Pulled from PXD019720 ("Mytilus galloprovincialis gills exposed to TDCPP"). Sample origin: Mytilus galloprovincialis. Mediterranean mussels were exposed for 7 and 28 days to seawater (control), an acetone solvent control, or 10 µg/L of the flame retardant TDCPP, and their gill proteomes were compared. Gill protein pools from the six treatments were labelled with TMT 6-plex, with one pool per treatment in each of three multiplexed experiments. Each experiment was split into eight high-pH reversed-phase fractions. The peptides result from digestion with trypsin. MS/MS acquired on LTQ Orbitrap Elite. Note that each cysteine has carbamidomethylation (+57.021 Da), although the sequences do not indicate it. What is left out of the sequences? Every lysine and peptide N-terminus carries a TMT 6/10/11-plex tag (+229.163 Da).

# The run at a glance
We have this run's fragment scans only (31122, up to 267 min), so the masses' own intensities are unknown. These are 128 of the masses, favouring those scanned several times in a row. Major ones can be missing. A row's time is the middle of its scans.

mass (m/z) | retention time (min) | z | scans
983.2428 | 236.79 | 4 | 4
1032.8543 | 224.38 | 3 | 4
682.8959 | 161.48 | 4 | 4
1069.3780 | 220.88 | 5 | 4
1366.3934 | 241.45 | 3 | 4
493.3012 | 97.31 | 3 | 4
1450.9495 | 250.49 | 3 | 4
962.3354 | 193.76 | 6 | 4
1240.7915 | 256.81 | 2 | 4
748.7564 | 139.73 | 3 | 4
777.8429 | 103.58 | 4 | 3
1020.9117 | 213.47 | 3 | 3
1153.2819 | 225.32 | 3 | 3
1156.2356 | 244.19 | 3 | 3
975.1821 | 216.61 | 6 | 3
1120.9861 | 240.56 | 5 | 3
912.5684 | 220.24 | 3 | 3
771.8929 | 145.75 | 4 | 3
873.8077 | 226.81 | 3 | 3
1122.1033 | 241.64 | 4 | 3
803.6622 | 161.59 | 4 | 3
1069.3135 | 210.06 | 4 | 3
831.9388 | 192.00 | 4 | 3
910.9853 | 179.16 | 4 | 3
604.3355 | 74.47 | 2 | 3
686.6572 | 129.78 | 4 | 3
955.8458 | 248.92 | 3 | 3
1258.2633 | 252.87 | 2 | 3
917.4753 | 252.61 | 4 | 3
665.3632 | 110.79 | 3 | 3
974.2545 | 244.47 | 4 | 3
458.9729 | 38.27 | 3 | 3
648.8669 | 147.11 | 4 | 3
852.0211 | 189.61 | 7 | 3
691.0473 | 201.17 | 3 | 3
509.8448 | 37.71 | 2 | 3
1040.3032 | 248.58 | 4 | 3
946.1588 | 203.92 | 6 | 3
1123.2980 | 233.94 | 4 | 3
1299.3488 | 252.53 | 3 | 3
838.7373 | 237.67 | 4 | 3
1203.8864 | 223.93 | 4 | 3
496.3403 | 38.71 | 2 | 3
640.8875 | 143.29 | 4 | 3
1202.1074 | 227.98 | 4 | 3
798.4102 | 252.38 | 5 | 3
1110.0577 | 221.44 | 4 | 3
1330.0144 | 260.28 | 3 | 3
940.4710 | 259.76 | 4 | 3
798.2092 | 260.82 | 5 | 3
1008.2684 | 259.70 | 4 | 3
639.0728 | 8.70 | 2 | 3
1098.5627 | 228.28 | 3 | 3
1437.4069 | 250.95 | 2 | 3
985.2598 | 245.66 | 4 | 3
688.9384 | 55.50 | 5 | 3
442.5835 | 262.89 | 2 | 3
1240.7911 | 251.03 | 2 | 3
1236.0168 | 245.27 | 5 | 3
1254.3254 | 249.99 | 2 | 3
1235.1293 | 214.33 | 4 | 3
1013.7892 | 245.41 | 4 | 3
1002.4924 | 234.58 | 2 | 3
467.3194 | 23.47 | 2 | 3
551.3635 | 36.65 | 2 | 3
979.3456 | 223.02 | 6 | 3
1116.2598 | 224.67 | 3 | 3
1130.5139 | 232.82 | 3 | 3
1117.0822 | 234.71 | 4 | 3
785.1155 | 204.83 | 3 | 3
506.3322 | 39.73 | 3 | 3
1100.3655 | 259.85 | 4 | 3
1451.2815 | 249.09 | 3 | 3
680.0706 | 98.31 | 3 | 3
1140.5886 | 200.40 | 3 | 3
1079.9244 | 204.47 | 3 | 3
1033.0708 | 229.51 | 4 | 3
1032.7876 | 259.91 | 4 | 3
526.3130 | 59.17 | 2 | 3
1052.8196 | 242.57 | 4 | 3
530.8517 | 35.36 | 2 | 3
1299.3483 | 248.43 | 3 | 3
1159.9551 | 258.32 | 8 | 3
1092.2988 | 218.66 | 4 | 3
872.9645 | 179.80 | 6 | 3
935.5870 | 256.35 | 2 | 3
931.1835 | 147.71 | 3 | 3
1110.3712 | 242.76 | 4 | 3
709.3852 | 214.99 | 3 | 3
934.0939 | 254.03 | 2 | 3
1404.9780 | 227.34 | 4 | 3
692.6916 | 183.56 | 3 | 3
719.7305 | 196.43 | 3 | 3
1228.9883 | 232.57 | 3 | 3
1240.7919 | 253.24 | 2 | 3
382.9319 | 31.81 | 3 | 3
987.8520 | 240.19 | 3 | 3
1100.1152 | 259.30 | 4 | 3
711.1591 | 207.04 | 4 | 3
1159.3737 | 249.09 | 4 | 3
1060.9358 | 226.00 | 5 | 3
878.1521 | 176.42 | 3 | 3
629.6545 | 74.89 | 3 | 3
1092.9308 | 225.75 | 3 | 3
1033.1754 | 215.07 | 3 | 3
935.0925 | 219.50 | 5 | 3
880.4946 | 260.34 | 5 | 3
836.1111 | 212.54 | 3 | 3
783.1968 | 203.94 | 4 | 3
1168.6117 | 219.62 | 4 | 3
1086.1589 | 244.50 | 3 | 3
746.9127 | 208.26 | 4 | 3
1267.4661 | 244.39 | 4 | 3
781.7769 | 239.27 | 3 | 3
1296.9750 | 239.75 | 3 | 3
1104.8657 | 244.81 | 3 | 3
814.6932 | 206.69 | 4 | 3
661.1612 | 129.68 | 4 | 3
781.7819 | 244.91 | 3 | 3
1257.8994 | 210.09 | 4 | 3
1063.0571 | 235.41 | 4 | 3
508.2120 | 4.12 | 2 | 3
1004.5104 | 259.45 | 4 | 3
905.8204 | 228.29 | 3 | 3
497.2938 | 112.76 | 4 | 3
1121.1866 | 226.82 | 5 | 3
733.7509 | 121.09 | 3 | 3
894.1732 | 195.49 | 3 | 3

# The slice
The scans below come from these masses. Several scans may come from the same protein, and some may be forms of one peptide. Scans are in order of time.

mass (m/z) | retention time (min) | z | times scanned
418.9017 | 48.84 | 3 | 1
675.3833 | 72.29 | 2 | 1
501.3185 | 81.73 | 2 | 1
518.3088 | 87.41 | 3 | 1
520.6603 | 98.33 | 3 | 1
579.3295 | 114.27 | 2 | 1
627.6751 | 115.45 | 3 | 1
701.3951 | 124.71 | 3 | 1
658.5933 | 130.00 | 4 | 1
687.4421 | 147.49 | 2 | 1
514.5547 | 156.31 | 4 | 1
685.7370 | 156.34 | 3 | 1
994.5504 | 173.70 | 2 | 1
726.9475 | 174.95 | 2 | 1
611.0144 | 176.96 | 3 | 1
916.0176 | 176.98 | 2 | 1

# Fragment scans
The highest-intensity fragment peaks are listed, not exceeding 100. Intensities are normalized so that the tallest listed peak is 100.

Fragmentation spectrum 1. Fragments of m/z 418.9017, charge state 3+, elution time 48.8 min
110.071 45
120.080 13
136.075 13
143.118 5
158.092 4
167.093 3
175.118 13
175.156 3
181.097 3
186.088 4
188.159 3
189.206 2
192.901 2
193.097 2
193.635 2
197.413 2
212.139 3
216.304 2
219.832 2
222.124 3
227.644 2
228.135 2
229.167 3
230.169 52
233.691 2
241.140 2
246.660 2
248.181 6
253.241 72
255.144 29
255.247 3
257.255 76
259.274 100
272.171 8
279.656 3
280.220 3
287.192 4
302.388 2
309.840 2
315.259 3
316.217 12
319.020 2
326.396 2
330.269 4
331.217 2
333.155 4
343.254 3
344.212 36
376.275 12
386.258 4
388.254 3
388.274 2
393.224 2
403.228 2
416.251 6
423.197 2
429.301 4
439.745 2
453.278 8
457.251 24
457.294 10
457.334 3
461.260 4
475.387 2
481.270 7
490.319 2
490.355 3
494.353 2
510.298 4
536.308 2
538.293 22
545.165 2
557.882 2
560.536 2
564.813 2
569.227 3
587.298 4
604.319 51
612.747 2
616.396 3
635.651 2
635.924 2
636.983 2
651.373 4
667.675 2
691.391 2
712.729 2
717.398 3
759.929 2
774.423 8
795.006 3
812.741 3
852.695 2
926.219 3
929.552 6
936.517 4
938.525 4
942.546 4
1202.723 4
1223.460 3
Hits:
  GGHGIFGQPR [99%]
Marked peaks: 230.169 [intact tag]; 604.319 [y5+]; 110.071 [imm(H)]; 344.212 [b2+]; 255.144 [y2-NH3+]; 457.251 [y4+]; 538.293 [b4+]; 120.080 [imm(F)]; 175.118 [y1+]; 316.217 [a2+]; 272.171 [y2+]; 453.278 [a3+]; 774.423 [y7+]; 481.270 [b3+]; 158.092 [y1-NH3+]; 287.192 [b1+]; 651.373 [b5+]; 333.155 [int(FGQ)]; 510.298 [a4+]; 587.298 [y5-NH3+]; 717.398 [y6+]; 241.140 [b3++]

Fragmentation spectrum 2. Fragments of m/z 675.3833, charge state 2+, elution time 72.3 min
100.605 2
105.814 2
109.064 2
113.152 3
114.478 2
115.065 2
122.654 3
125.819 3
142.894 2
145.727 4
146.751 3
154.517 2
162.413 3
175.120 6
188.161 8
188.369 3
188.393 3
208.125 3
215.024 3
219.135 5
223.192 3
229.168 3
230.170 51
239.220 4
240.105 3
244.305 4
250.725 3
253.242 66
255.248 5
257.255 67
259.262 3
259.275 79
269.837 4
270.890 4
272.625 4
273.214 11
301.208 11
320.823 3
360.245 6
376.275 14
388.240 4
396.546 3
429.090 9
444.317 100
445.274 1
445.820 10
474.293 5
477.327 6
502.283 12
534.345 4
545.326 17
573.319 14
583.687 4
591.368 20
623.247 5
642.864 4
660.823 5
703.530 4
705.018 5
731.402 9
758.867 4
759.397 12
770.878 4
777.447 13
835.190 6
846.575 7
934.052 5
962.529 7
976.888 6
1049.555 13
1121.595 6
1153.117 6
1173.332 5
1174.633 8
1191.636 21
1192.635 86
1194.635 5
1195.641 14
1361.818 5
Hits:
  ASGGAWGGTK [99%]
Marked peaks: 230.170 [intact tag]; 591.368 [y4+]; 545.326 [a5+]; 376.275 [y1+]; 573.319 [b5+]; 777.447 [y5+]; 1049.555 [y9+]; 759.397 [b6+]; 502.283 [b4+]; 273.214 [a1+]; 301.208 [b1+]; 731.402 [a6+]; 962.529 [y8+]; 360.245 [a2+]; 477.327 [y2+]; 388.240 [b2+]; 534.345 [y3+]

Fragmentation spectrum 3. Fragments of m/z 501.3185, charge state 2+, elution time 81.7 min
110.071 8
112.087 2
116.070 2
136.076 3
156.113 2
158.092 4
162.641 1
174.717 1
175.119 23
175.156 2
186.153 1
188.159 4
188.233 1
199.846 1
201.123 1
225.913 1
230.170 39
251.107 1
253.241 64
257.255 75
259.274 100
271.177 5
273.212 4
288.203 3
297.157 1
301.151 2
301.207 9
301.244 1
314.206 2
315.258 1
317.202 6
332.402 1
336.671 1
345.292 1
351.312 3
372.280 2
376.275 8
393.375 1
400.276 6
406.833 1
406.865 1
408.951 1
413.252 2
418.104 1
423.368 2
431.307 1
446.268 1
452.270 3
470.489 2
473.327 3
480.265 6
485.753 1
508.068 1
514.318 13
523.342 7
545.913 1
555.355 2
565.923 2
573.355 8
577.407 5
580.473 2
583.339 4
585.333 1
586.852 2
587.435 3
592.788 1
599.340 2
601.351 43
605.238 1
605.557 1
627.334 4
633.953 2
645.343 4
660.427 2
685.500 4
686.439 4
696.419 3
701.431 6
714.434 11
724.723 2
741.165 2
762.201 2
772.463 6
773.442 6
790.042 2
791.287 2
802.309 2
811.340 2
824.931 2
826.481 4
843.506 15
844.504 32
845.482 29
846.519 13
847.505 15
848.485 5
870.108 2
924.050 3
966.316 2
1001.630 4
Hits:
  AVNSILR [95%]
Marked peaks: 601.351 [b4+]; 230.170 [intact tag]; 175.119 [y1+]; 514.318 [b3+]; 714.434 [b5+]; 301.207 [b1+]; 573.355 [a4+]; 701.431 [y6+]; 400.276 [b2+]; 271.177 [y2-NH3+]; 273.212 [a1+]; 1001.630 [prec+]; 583.339 [b4-H2O+]; 158.092 [y1-NH3+]; 686.439 [a5+]; 288.203 [y2+]; 696.419 [b5-H2O+]; 372.280 [a2+]; 112.087 [imm(R-NH3)]; 585.333 [y5-NH3+]

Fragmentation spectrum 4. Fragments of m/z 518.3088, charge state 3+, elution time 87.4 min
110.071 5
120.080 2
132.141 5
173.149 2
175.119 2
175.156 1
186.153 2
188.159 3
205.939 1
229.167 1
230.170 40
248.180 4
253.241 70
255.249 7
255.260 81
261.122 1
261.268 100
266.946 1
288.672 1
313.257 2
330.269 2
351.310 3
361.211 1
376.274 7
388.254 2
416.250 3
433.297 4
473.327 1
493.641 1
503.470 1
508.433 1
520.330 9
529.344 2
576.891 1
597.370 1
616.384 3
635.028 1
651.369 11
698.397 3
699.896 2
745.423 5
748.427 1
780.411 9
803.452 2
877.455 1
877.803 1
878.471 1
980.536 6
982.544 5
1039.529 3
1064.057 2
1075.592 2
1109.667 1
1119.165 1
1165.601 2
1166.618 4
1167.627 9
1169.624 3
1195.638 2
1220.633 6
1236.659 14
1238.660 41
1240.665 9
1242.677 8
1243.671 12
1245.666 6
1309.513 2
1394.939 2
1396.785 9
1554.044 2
Hits:
  WKEMSGK [90%]
Marked peaks: 230.170 [intact tag]; 651.369 [y4+]; 520.330 [y3+]; 780.411 [y5+]; 376.274 [y1+]; 433.297 [y2+]; 416.250 [b1+]; 388.254 [a1+]

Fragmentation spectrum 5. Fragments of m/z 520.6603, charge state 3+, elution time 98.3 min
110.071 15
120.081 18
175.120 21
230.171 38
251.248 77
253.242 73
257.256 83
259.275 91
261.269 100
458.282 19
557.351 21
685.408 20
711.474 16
Hits:
  EVVQFPVKR [85%]
Marked peaks: 230.171 [intact tag]; 175.120 [y1+]; 557.351 [b3+]; 685.408 [b4+]; 458.282 [b2+]; 120.081 [imm(F)]; 711.474 [y4-NH3+]

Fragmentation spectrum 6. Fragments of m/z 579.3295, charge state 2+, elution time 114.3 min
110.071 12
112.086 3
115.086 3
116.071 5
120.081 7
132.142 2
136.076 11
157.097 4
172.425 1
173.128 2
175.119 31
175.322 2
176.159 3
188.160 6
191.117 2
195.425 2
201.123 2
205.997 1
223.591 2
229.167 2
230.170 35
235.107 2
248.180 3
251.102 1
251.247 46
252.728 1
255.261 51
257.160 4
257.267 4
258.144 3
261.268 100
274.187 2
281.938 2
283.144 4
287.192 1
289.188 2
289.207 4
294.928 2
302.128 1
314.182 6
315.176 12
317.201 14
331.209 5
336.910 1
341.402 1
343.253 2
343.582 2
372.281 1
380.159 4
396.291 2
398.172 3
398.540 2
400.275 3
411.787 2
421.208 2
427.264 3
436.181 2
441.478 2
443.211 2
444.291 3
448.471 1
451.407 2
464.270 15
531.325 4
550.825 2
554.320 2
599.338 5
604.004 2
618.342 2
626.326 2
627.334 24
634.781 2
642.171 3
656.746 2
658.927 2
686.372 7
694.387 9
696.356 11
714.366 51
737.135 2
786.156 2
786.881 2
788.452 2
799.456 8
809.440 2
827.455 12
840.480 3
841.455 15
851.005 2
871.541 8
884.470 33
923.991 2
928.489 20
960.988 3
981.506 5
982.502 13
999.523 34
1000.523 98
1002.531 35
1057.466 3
Hits:
  SFYSLGVR [99%]
Marked peaks: 714.366 [b4+]; 230.170 [intact tag]; 884.470 [b6+]; 175.119 [y1+]; 627.334 [b3+]; 464.270 [b2+]; 841.455 [y7+]; 317.201 [b1+]; 827.455 [b5+]; 696.356 [b4-H2O+]; 136.076 [imm(Y)]; 694.387 [y6+]; 799.456 [a5+]; 120.081 [imm(F)]; 686.372 [a4+]; 314.182 [y3-NH3+]; 599.338 [a3+]; 331.209 [y3+]; 289.207 [a1+]; 257.160 [y2-NH3+]; 531.325 [y5+]; 380.159 [int(FYS-H2O)]; 398.172 [int(FYS)]; 427.264 [y4-NH3+]; 258.144 [int(SLG)]; 112.086 [imm(R-NH3)]; 444.291 [y4+]; 809.440 [b5-H2O+]; 421.208 [int(YSLG)]; 274.187 [y2+]

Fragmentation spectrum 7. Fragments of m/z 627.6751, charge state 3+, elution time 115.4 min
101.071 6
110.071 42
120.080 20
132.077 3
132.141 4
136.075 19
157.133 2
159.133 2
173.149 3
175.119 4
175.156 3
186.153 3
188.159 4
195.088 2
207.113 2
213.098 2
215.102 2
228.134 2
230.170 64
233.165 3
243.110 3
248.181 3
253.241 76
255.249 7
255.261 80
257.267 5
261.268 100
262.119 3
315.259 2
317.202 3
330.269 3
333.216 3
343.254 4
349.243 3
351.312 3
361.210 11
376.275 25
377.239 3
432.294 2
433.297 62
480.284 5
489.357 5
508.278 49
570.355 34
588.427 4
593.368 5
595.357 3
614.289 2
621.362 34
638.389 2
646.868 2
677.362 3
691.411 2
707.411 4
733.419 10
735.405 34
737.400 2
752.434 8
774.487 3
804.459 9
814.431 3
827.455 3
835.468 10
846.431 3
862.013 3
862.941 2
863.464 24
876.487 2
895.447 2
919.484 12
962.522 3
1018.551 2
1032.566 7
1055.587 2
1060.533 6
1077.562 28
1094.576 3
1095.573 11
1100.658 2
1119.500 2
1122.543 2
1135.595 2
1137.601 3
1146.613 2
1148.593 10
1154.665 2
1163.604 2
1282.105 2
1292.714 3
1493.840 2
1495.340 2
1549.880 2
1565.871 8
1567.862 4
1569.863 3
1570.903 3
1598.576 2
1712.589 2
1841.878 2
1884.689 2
Hits:
  MFINQVDAYHGK [99%]
Marked peaks: 230.170 [intact tag]; 433.297 [y2+]; 508.278 [b2+]; 110.071 [imm(H)]; 570.355 [y3+]; 621.362 [b3+]; 735.405 [b4+]; 1077.562 [b7+]; 376.275 [y1+]; 863.464 [b5+]; 120.080 [imm(F)]; 136.075 [imm(Y)]; 919.484 [y6+]; 361.210 [b1+]; 733.419 [y4+]; 835.468 [a5+]; 1148.593 [b8+]; 804.459 [y5+]; 101.071 [imm(Q)]; 1060.533 [b7-NH3+]; 480.284 [a2+]; 593.368 [a3+]; 707.411 [a4+]; 333.216 [a1+]; 243.110 [int(NQ)]; 846.431 [b5-NH3+]; 1018.551 [y7+]; 228.134 [int(IN)]; 215.102 [int(VD)]; 195.088 [int(HG)]; 1146.613 [y8+]

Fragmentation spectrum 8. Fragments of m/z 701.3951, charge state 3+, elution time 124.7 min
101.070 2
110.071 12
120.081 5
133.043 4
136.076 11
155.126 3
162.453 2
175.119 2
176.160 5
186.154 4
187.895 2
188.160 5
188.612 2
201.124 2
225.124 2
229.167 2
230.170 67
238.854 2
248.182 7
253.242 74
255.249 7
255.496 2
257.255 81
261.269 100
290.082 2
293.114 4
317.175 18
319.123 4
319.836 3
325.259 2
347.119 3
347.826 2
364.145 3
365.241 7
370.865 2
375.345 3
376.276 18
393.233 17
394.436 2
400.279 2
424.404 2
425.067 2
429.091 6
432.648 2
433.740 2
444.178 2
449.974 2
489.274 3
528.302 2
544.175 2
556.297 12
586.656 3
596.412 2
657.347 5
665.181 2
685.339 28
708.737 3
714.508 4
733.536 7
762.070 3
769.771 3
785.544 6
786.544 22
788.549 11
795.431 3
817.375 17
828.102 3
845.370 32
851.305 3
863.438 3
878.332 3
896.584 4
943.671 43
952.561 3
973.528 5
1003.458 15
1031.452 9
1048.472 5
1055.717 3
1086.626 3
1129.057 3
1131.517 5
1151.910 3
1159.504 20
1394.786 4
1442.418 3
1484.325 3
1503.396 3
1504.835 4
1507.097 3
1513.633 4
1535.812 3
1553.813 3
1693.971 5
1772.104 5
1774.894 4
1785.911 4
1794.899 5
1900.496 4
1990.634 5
Hits:
  YYECWQPLKK [99%]
Marked peaks: 230.170 [intact tag]; 943.671 [y4+]; 845.370 [b4+]; 685.339 [b3+]; 1159.504 [b6+]; 376.276 [y1+]; 393.233 [b1+]; 817.375 [a4+]; 1003.458 [a5+]; 556.297 [b2+]; 136.076 [imm(Y)]; 1031.452 [b5+]; 733.536 [y2+]; 365.241 [a1+]; 657.347 [a3+]; 1131.517 [a6+]; 133.043 [imm(C(cam))]; 101.070 [imm(Q)]; 528.302 [a2+]

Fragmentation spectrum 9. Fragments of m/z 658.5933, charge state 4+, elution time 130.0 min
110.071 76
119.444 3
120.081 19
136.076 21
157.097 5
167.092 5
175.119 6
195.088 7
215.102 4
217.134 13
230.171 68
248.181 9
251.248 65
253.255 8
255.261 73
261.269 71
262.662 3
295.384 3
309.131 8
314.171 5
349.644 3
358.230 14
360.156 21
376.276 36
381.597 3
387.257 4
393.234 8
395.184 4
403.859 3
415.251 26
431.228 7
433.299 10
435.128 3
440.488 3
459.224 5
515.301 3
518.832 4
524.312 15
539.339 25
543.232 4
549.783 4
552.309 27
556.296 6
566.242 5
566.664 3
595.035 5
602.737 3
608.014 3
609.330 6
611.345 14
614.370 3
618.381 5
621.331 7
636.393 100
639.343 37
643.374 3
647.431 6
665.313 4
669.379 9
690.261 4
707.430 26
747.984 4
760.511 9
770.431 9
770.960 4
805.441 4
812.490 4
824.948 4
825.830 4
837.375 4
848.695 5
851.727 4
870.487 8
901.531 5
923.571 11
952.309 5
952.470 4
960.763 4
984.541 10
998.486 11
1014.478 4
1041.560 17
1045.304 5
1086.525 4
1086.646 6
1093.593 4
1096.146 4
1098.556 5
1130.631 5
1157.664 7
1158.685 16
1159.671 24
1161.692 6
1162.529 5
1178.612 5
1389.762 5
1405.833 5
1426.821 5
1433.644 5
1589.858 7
Hits:
  QGHSPFDVVAWHGNYAPYK [99%]
Marked peaks: 636.393 [y3+]; 110.071 [imm(H)]; 230.171 [intact tag]; 639.343 [b4+]; 376.276 [y1+]; 552.309 [b3+]; 707.430 [y4+]; 415.251 [b2+]; 539.339 [y2+]; 136.076 [imm(Y)]; 360.156 [int(PFD)]; 120.081 [imm(F)]; 1041.560 [y7+]; 524.312 [a3+]; 358.230 [b1+]; 611.345 [a4+]; 998.486 [b7+]; 984.541 [y6+]; 309.131 [int(HGN)]; 870.487 [y5+]; 621.331 [b4-H2O+]; 459.224 [int(PFDV)]; 618.381 [y3-H2O+]; 1178.612 [y8+]; 314.171 [int(DVV)]; 387.257 [a2+]; 395.184 [int(AWH)]

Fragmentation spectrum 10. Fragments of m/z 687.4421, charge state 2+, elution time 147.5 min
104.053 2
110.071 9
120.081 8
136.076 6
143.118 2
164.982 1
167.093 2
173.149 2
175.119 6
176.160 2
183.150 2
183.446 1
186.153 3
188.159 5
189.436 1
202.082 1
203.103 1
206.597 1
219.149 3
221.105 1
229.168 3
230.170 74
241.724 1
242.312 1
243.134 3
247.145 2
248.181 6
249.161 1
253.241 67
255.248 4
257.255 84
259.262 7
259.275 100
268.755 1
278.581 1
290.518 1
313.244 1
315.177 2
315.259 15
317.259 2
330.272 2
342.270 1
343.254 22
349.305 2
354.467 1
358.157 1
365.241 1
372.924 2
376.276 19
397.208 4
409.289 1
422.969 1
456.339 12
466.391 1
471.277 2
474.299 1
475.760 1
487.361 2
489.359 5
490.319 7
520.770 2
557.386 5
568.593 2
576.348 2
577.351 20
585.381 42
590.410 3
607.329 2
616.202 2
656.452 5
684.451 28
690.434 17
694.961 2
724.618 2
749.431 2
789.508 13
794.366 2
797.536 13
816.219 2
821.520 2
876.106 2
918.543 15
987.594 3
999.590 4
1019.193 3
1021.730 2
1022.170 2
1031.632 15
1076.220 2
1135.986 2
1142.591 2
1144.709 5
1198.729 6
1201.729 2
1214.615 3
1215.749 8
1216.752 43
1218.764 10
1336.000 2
Hits:
  LLEVISNK [99%]
Marked peaks: 230.170 [intact tag]; 585.381 [b3+]; 684.451 [b4+]; 343.254 [b1+]; 577.351 [y3+]; 376.276 [y1+]; 690.434 [y4+]; 1031.632 [y7+]; 918.543 [y6+]; 315.259 [a1+]; 789.508 [y5+]; 797.536 [b5+]; 456.339 [b2+]; 490.319 [y2+]; 656.452 [a4+]; 557.386 [a3+]

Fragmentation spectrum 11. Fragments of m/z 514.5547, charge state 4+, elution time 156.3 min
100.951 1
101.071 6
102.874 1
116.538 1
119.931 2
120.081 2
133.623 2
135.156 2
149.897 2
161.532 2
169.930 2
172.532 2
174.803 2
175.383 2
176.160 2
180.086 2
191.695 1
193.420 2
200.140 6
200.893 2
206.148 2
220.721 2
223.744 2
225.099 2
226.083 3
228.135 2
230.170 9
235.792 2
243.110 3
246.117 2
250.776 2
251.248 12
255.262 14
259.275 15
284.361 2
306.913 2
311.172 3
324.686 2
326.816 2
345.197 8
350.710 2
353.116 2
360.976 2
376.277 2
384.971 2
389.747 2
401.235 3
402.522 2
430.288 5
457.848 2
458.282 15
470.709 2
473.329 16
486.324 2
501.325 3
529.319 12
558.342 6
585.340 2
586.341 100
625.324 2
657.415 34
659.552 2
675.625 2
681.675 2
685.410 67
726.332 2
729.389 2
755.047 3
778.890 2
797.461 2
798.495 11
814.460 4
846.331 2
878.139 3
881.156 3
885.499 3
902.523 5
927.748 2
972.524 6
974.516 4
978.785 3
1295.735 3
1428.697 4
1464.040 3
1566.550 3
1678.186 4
Hits:
  DLAGVIQNIADSRPK [99%]
Marked peaks: 586.341 [b4+]; 685.410 [b5+]; 657.415 [a5+]; 473.329 [y2+]; 458.282 [b2+]; 529.319 [b3+]; 798.495 [b6+]; 230.170 [intact tag]; 345.197 [b1+]; 200.140 [int(NI-CO)]; 558.342 [a4+]; 101.071 [imm(Q)]; 902.523 [y6+]; 430.288 [a2+]; 814.460 [y5-NH3+]; 501.325 [a3+]; 243.110 [int(QN)]; 885.499 [y6-NH3+]; 376.277 [y1+]; 228.135 [int(NI)]

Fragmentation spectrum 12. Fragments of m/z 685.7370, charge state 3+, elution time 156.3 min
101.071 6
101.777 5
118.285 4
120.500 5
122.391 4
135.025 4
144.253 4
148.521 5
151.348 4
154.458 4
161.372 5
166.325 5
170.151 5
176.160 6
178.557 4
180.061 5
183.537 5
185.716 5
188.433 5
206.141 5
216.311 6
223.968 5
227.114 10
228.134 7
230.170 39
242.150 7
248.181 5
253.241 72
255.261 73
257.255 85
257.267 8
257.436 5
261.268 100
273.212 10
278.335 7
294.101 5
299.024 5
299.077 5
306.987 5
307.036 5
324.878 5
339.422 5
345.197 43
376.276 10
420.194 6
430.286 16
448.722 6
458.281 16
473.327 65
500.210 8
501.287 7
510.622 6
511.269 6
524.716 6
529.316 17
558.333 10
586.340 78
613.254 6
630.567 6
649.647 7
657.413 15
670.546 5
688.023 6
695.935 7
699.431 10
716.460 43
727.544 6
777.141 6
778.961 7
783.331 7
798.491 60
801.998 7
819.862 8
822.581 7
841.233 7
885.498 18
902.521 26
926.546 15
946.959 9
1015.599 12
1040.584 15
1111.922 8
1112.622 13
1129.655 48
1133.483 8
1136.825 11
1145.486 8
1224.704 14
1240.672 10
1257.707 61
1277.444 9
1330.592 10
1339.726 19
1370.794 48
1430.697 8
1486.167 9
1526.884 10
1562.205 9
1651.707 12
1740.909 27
The same neutral mass as scan 11, at another charge and at about the same time. The peaks in common include scan 11's b1+, b2+, b3+, b4+, b6+, y1+, y2+ and y6+.
Hits:
  DLAGVIQNIADSRPK [99%]
Marked peaks: 586.340 [b4+]; 473.327 [y2+]; 1257.707 [y9+]; 798.491 [b6+]; 1129.655 [y8+]; 1370.794 [y10+]; 345.197 [b1+]; 716.460 [y4+]; 230.170 [intact tag]; 902.521 [y6+]; 1339.726 [b11+]; 885.498 [y6-NH3+]; 529.316 [b3+]; 430.286 [a2+]; 458.281 [b2+]; 926.546 [b7+]; 1040.584 [b8+]; 1224.704 [b10+]; 1112.622 [y8-NH3+]; 1015.599 [y7+]; 376.276 [y1+]; 1526.884 [y12+]; 699.431 [y4-NH3+]; 1240.672 [y9-NH3+]; 228.134 [int(NI)]; 242.150 [int(IQ)]; 101.071 [imm(Q)]

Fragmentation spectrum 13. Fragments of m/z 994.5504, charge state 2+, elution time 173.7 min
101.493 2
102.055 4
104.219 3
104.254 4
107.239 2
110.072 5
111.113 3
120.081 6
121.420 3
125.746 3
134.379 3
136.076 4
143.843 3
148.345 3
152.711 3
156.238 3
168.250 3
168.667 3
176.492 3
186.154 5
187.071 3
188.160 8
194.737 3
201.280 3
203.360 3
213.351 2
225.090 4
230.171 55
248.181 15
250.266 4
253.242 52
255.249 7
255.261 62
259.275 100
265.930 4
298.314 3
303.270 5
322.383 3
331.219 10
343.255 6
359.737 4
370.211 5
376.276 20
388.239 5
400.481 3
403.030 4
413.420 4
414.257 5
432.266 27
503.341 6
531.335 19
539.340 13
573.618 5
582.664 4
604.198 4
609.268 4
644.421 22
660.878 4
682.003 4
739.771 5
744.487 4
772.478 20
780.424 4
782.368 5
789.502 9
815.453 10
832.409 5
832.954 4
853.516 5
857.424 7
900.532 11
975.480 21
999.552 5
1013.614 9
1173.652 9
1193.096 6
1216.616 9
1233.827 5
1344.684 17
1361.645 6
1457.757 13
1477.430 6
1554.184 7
Hits:
  TTVIQQLCEFYK [99%]
Marked peaks: 230.171 [intact tag]; 432.266 [b2+]; 644.421 [b4+]; 975.480 [y5+]; 772.478 [b5+]; 376.276 [y1+]; 531.335 [b3+]; 1344.684 [y8+]; 539.340 [y2+]; 1457.757 [y9+]; 900.532 [b6+]; 331.219 [b1+]; 815.453 [y4+]; 1013.614 [b7+]; 1173.652 [b8+]; 1216.616 [y7+]; 503.341 [a3+]; 120.081 [imm(F)]; 370.211 [int(IQQ)]; 414.257 [b2-H2O+]; 136.076 [imm(Y)]; 744.487 [a5+]; 102.055 [imm(E)]

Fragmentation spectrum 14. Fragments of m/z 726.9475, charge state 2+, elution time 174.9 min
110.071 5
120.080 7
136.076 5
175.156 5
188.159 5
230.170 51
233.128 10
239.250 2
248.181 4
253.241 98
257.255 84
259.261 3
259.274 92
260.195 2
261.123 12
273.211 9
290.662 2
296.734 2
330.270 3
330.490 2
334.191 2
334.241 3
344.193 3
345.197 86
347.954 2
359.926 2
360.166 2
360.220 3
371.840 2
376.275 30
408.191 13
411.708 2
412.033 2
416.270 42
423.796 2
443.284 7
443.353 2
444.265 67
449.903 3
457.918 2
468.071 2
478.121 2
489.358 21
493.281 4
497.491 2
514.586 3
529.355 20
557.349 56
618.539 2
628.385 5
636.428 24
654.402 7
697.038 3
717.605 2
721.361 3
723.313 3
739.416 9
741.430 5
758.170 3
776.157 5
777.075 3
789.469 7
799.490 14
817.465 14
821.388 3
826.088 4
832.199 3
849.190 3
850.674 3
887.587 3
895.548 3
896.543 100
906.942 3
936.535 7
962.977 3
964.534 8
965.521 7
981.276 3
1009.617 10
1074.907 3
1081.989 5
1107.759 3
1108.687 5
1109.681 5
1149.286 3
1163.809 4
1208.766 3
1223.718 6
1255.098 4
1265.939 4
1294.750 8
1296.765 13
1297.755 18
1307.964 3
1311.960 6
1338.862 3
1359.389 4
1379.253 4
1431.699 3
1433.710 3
Hits:
  DVLPYFLK [85%]
  DVLPYFIK [5%]
  DVIPYFLK [5%]
These differ only by I and L, which have the same mass.
Marked peaks (first sequence): 896.543 [y5+]; 345.197 [b1+]; 444.265 [b2+]; 557.349 [b3+]; 230.170 [intact tag]; 416.270 [a2+]; 376.275 [y1+]; 636.428 [y3+]; 489.358 [y2+]; 529.355 [a3+]; 817.465 [b5+]; 799.490 [y4+]; 408.191 [int(PYF)]; 261.123 [int(PY)]; 233.128 [int(PY-CO)]; 964.534 [b6+]; 789.469 [a5+]; 936.535 [a6+]; 654.402 [b4+]; 120.080 [imm(F)]; 1109.681 [y7+ iso1]; 136.076 [imm(Y)]; 1108.687 [y7+]

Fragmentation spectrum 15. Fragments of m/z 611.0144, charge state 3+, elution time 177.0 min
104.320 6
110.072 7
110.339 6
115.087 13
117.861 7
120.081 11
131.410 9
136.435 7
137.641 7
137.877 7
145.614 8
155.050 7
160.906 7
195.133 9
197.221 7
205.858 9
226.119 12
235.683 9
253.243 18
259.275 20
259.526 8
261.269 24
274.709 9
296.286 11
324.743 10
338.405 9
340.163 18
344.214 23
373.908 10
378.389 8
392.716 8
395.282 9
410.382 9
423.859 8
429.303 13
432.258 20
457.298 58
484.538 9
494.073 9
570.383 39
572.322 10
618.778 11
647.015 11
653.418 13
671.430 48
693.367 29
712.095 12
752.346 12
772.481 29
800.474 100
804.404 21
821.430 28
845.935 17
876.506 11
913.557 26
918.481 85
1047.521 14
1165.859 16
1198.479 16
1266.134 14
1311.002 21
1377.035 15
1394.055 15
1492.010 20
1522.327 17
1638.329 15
Hits:
  NLLTELPQNFGSLR [99%]
Marked peaks: 800.474 [b5+]; 918.481 [y8+]; 457.298 [b2+]; 671.430 [b4+]; 570.383 [b3+]; 693.367 [y6+]; 772.481 [a5+]; 821.430 [y7+]; 913.557 [b6+]; 344.214 [b1+]; 804.404 [y7-NH3+]; 432.258 [y4+]; 340.163 [int(PQN)]; 653.418 [b4-H2O+]; 429.303 [a2+]; 226.119 [int(PQ)]; 120.081 [imm(F)]

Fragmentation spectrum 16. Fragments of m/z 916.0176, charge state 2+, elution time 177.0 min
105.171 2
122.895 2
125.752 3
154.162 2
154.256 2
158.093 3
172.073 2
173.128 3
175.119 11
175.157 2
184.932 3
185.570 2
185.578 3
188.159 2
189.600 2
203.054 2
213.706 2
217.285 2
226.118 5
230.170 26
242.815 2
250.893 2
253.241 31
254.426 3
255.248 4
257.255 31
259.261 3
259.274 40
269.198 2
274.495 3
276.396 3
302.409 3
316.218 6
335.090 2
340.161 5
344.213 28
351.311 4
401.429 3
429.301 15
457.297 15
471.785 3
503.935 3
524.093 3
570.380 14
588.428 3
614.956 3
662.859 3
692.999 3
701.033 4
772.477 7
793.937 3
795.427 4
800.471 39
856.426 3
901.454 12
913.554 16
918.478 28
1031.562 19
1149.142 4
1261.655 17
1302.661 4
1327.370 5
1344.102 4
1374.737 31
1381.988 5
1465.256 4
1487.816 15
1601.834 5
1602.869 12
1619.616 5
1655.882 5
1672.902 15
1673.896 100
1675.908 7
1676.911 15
The same neutral mass as scan 15, at another charge and at about the same time. The peaks in common include that scan's b1+, b2+, b3+, b5+, b6+ and y8+.
Hits:
  NLLTELPQNFGSLR [90%]
Marked peaks: 800.471 [b5+]; 1374.737 [y12+]; 344.213 [b1+]; 918.478 [y8+]; 230.170 [intact tag]; 1031.562 [y9+]; 1261.655 [y11+]; 913.554 [b6+]; 1487.816 [y13+]; 457.297 [b2+]; 429.301 [a2+]; 570.380 [b3+]; 901.454 [y8-NH3+]; 175.119 [y1+]; 772.477 [a5+]; 316.218 [a1+]; 340.161 [int(PQN)]; 158.093 [y1-NH3+]

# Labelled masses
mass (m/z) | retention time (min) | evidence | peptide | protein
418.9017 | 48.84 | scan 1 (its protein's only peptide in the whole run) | GGHGIFGQPR | Centrosome and spindle pole-associated protein 1 (A0A8B6C2U8) (rests on one peptide)
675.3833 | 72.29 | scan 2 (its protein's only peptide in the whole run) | ASGGAWGGTK | Uncharacterized protein (A0A8B6CSW2) (rests on one peptide)
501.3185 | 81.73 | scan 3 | AVNSILR | Eukaryotic translation initiation factor 2 subunit 1 (A0A8B6DKW8)
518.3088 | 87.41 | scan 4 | WKEMSGK | High mobility group protein B1 (A0A8B6H1K1)
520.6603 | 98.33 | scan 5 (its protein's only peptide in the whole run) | EVVQFPVKR | Uncharacterized protein (A0A8B6F1M1) (rests on one peptide)
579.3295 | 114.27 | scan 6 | SFYSLGVR | Dipeptidase (A0A8B6DQE9)
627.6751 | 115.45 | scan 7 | MFINQVDAYHGK | Adenylate kinase (A0A8B6CT20)
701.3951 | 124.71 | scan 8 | YYECWQPLKK | Homogentisate 1,2-dioxygenase (A0A8B6FBU3)
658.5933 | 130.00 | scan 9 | QGHSPFDVVAWHGNYAPYK | Homogentisate 1,2-dioxygenase (A0A8B6FBU3)
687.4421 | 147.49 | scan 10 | LLEVISNK | Ubiquitin carboxyl-terminal hydrolase 7 (A0A8B6CAT0)
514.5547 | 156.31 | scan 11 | DLAGVIQNIADSRPK | Adenylate kinase (A0A8B6CT20)
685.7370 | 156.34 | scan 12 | DLAGVIQNIADSRPK | Adenylate kinase (A0A8B6CT20)
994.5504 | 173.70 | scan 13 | TTVIQQLCEFYK | Adenylate kinase (A0A8B6CT20)
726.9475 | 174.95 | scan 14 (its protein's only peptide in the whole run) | DVLPYFLK | Choline dehydrogenase (A0A8B6G127) (rests on one peptide)
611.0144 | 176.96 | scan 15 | NLLTELPQNFGSLR | Leucine-rich repeat-containing protein 59 (A0A8B6ELV7)
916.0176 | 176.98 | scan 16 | NLLTELPQNFGSLR | Leucine-rich repeat-containing protein 59 (A0A8B6ELV7)

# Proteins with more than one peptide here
- Scans 7, 11, 12 and 13: 3 peptides of Adenylate kinase (MGAL_10B025828, A0A8B6CT20). These scans cover residues 15-26, 247-261 and 371-382 of its 712 residues.
- Scans 8 and 9: 2 peptides of Homogentisate 1,2-dioxygenase (MGAL_10B068675, A0A8B6FBU3). These scans cover residues 356-374 and 519-528 of its 551 residues.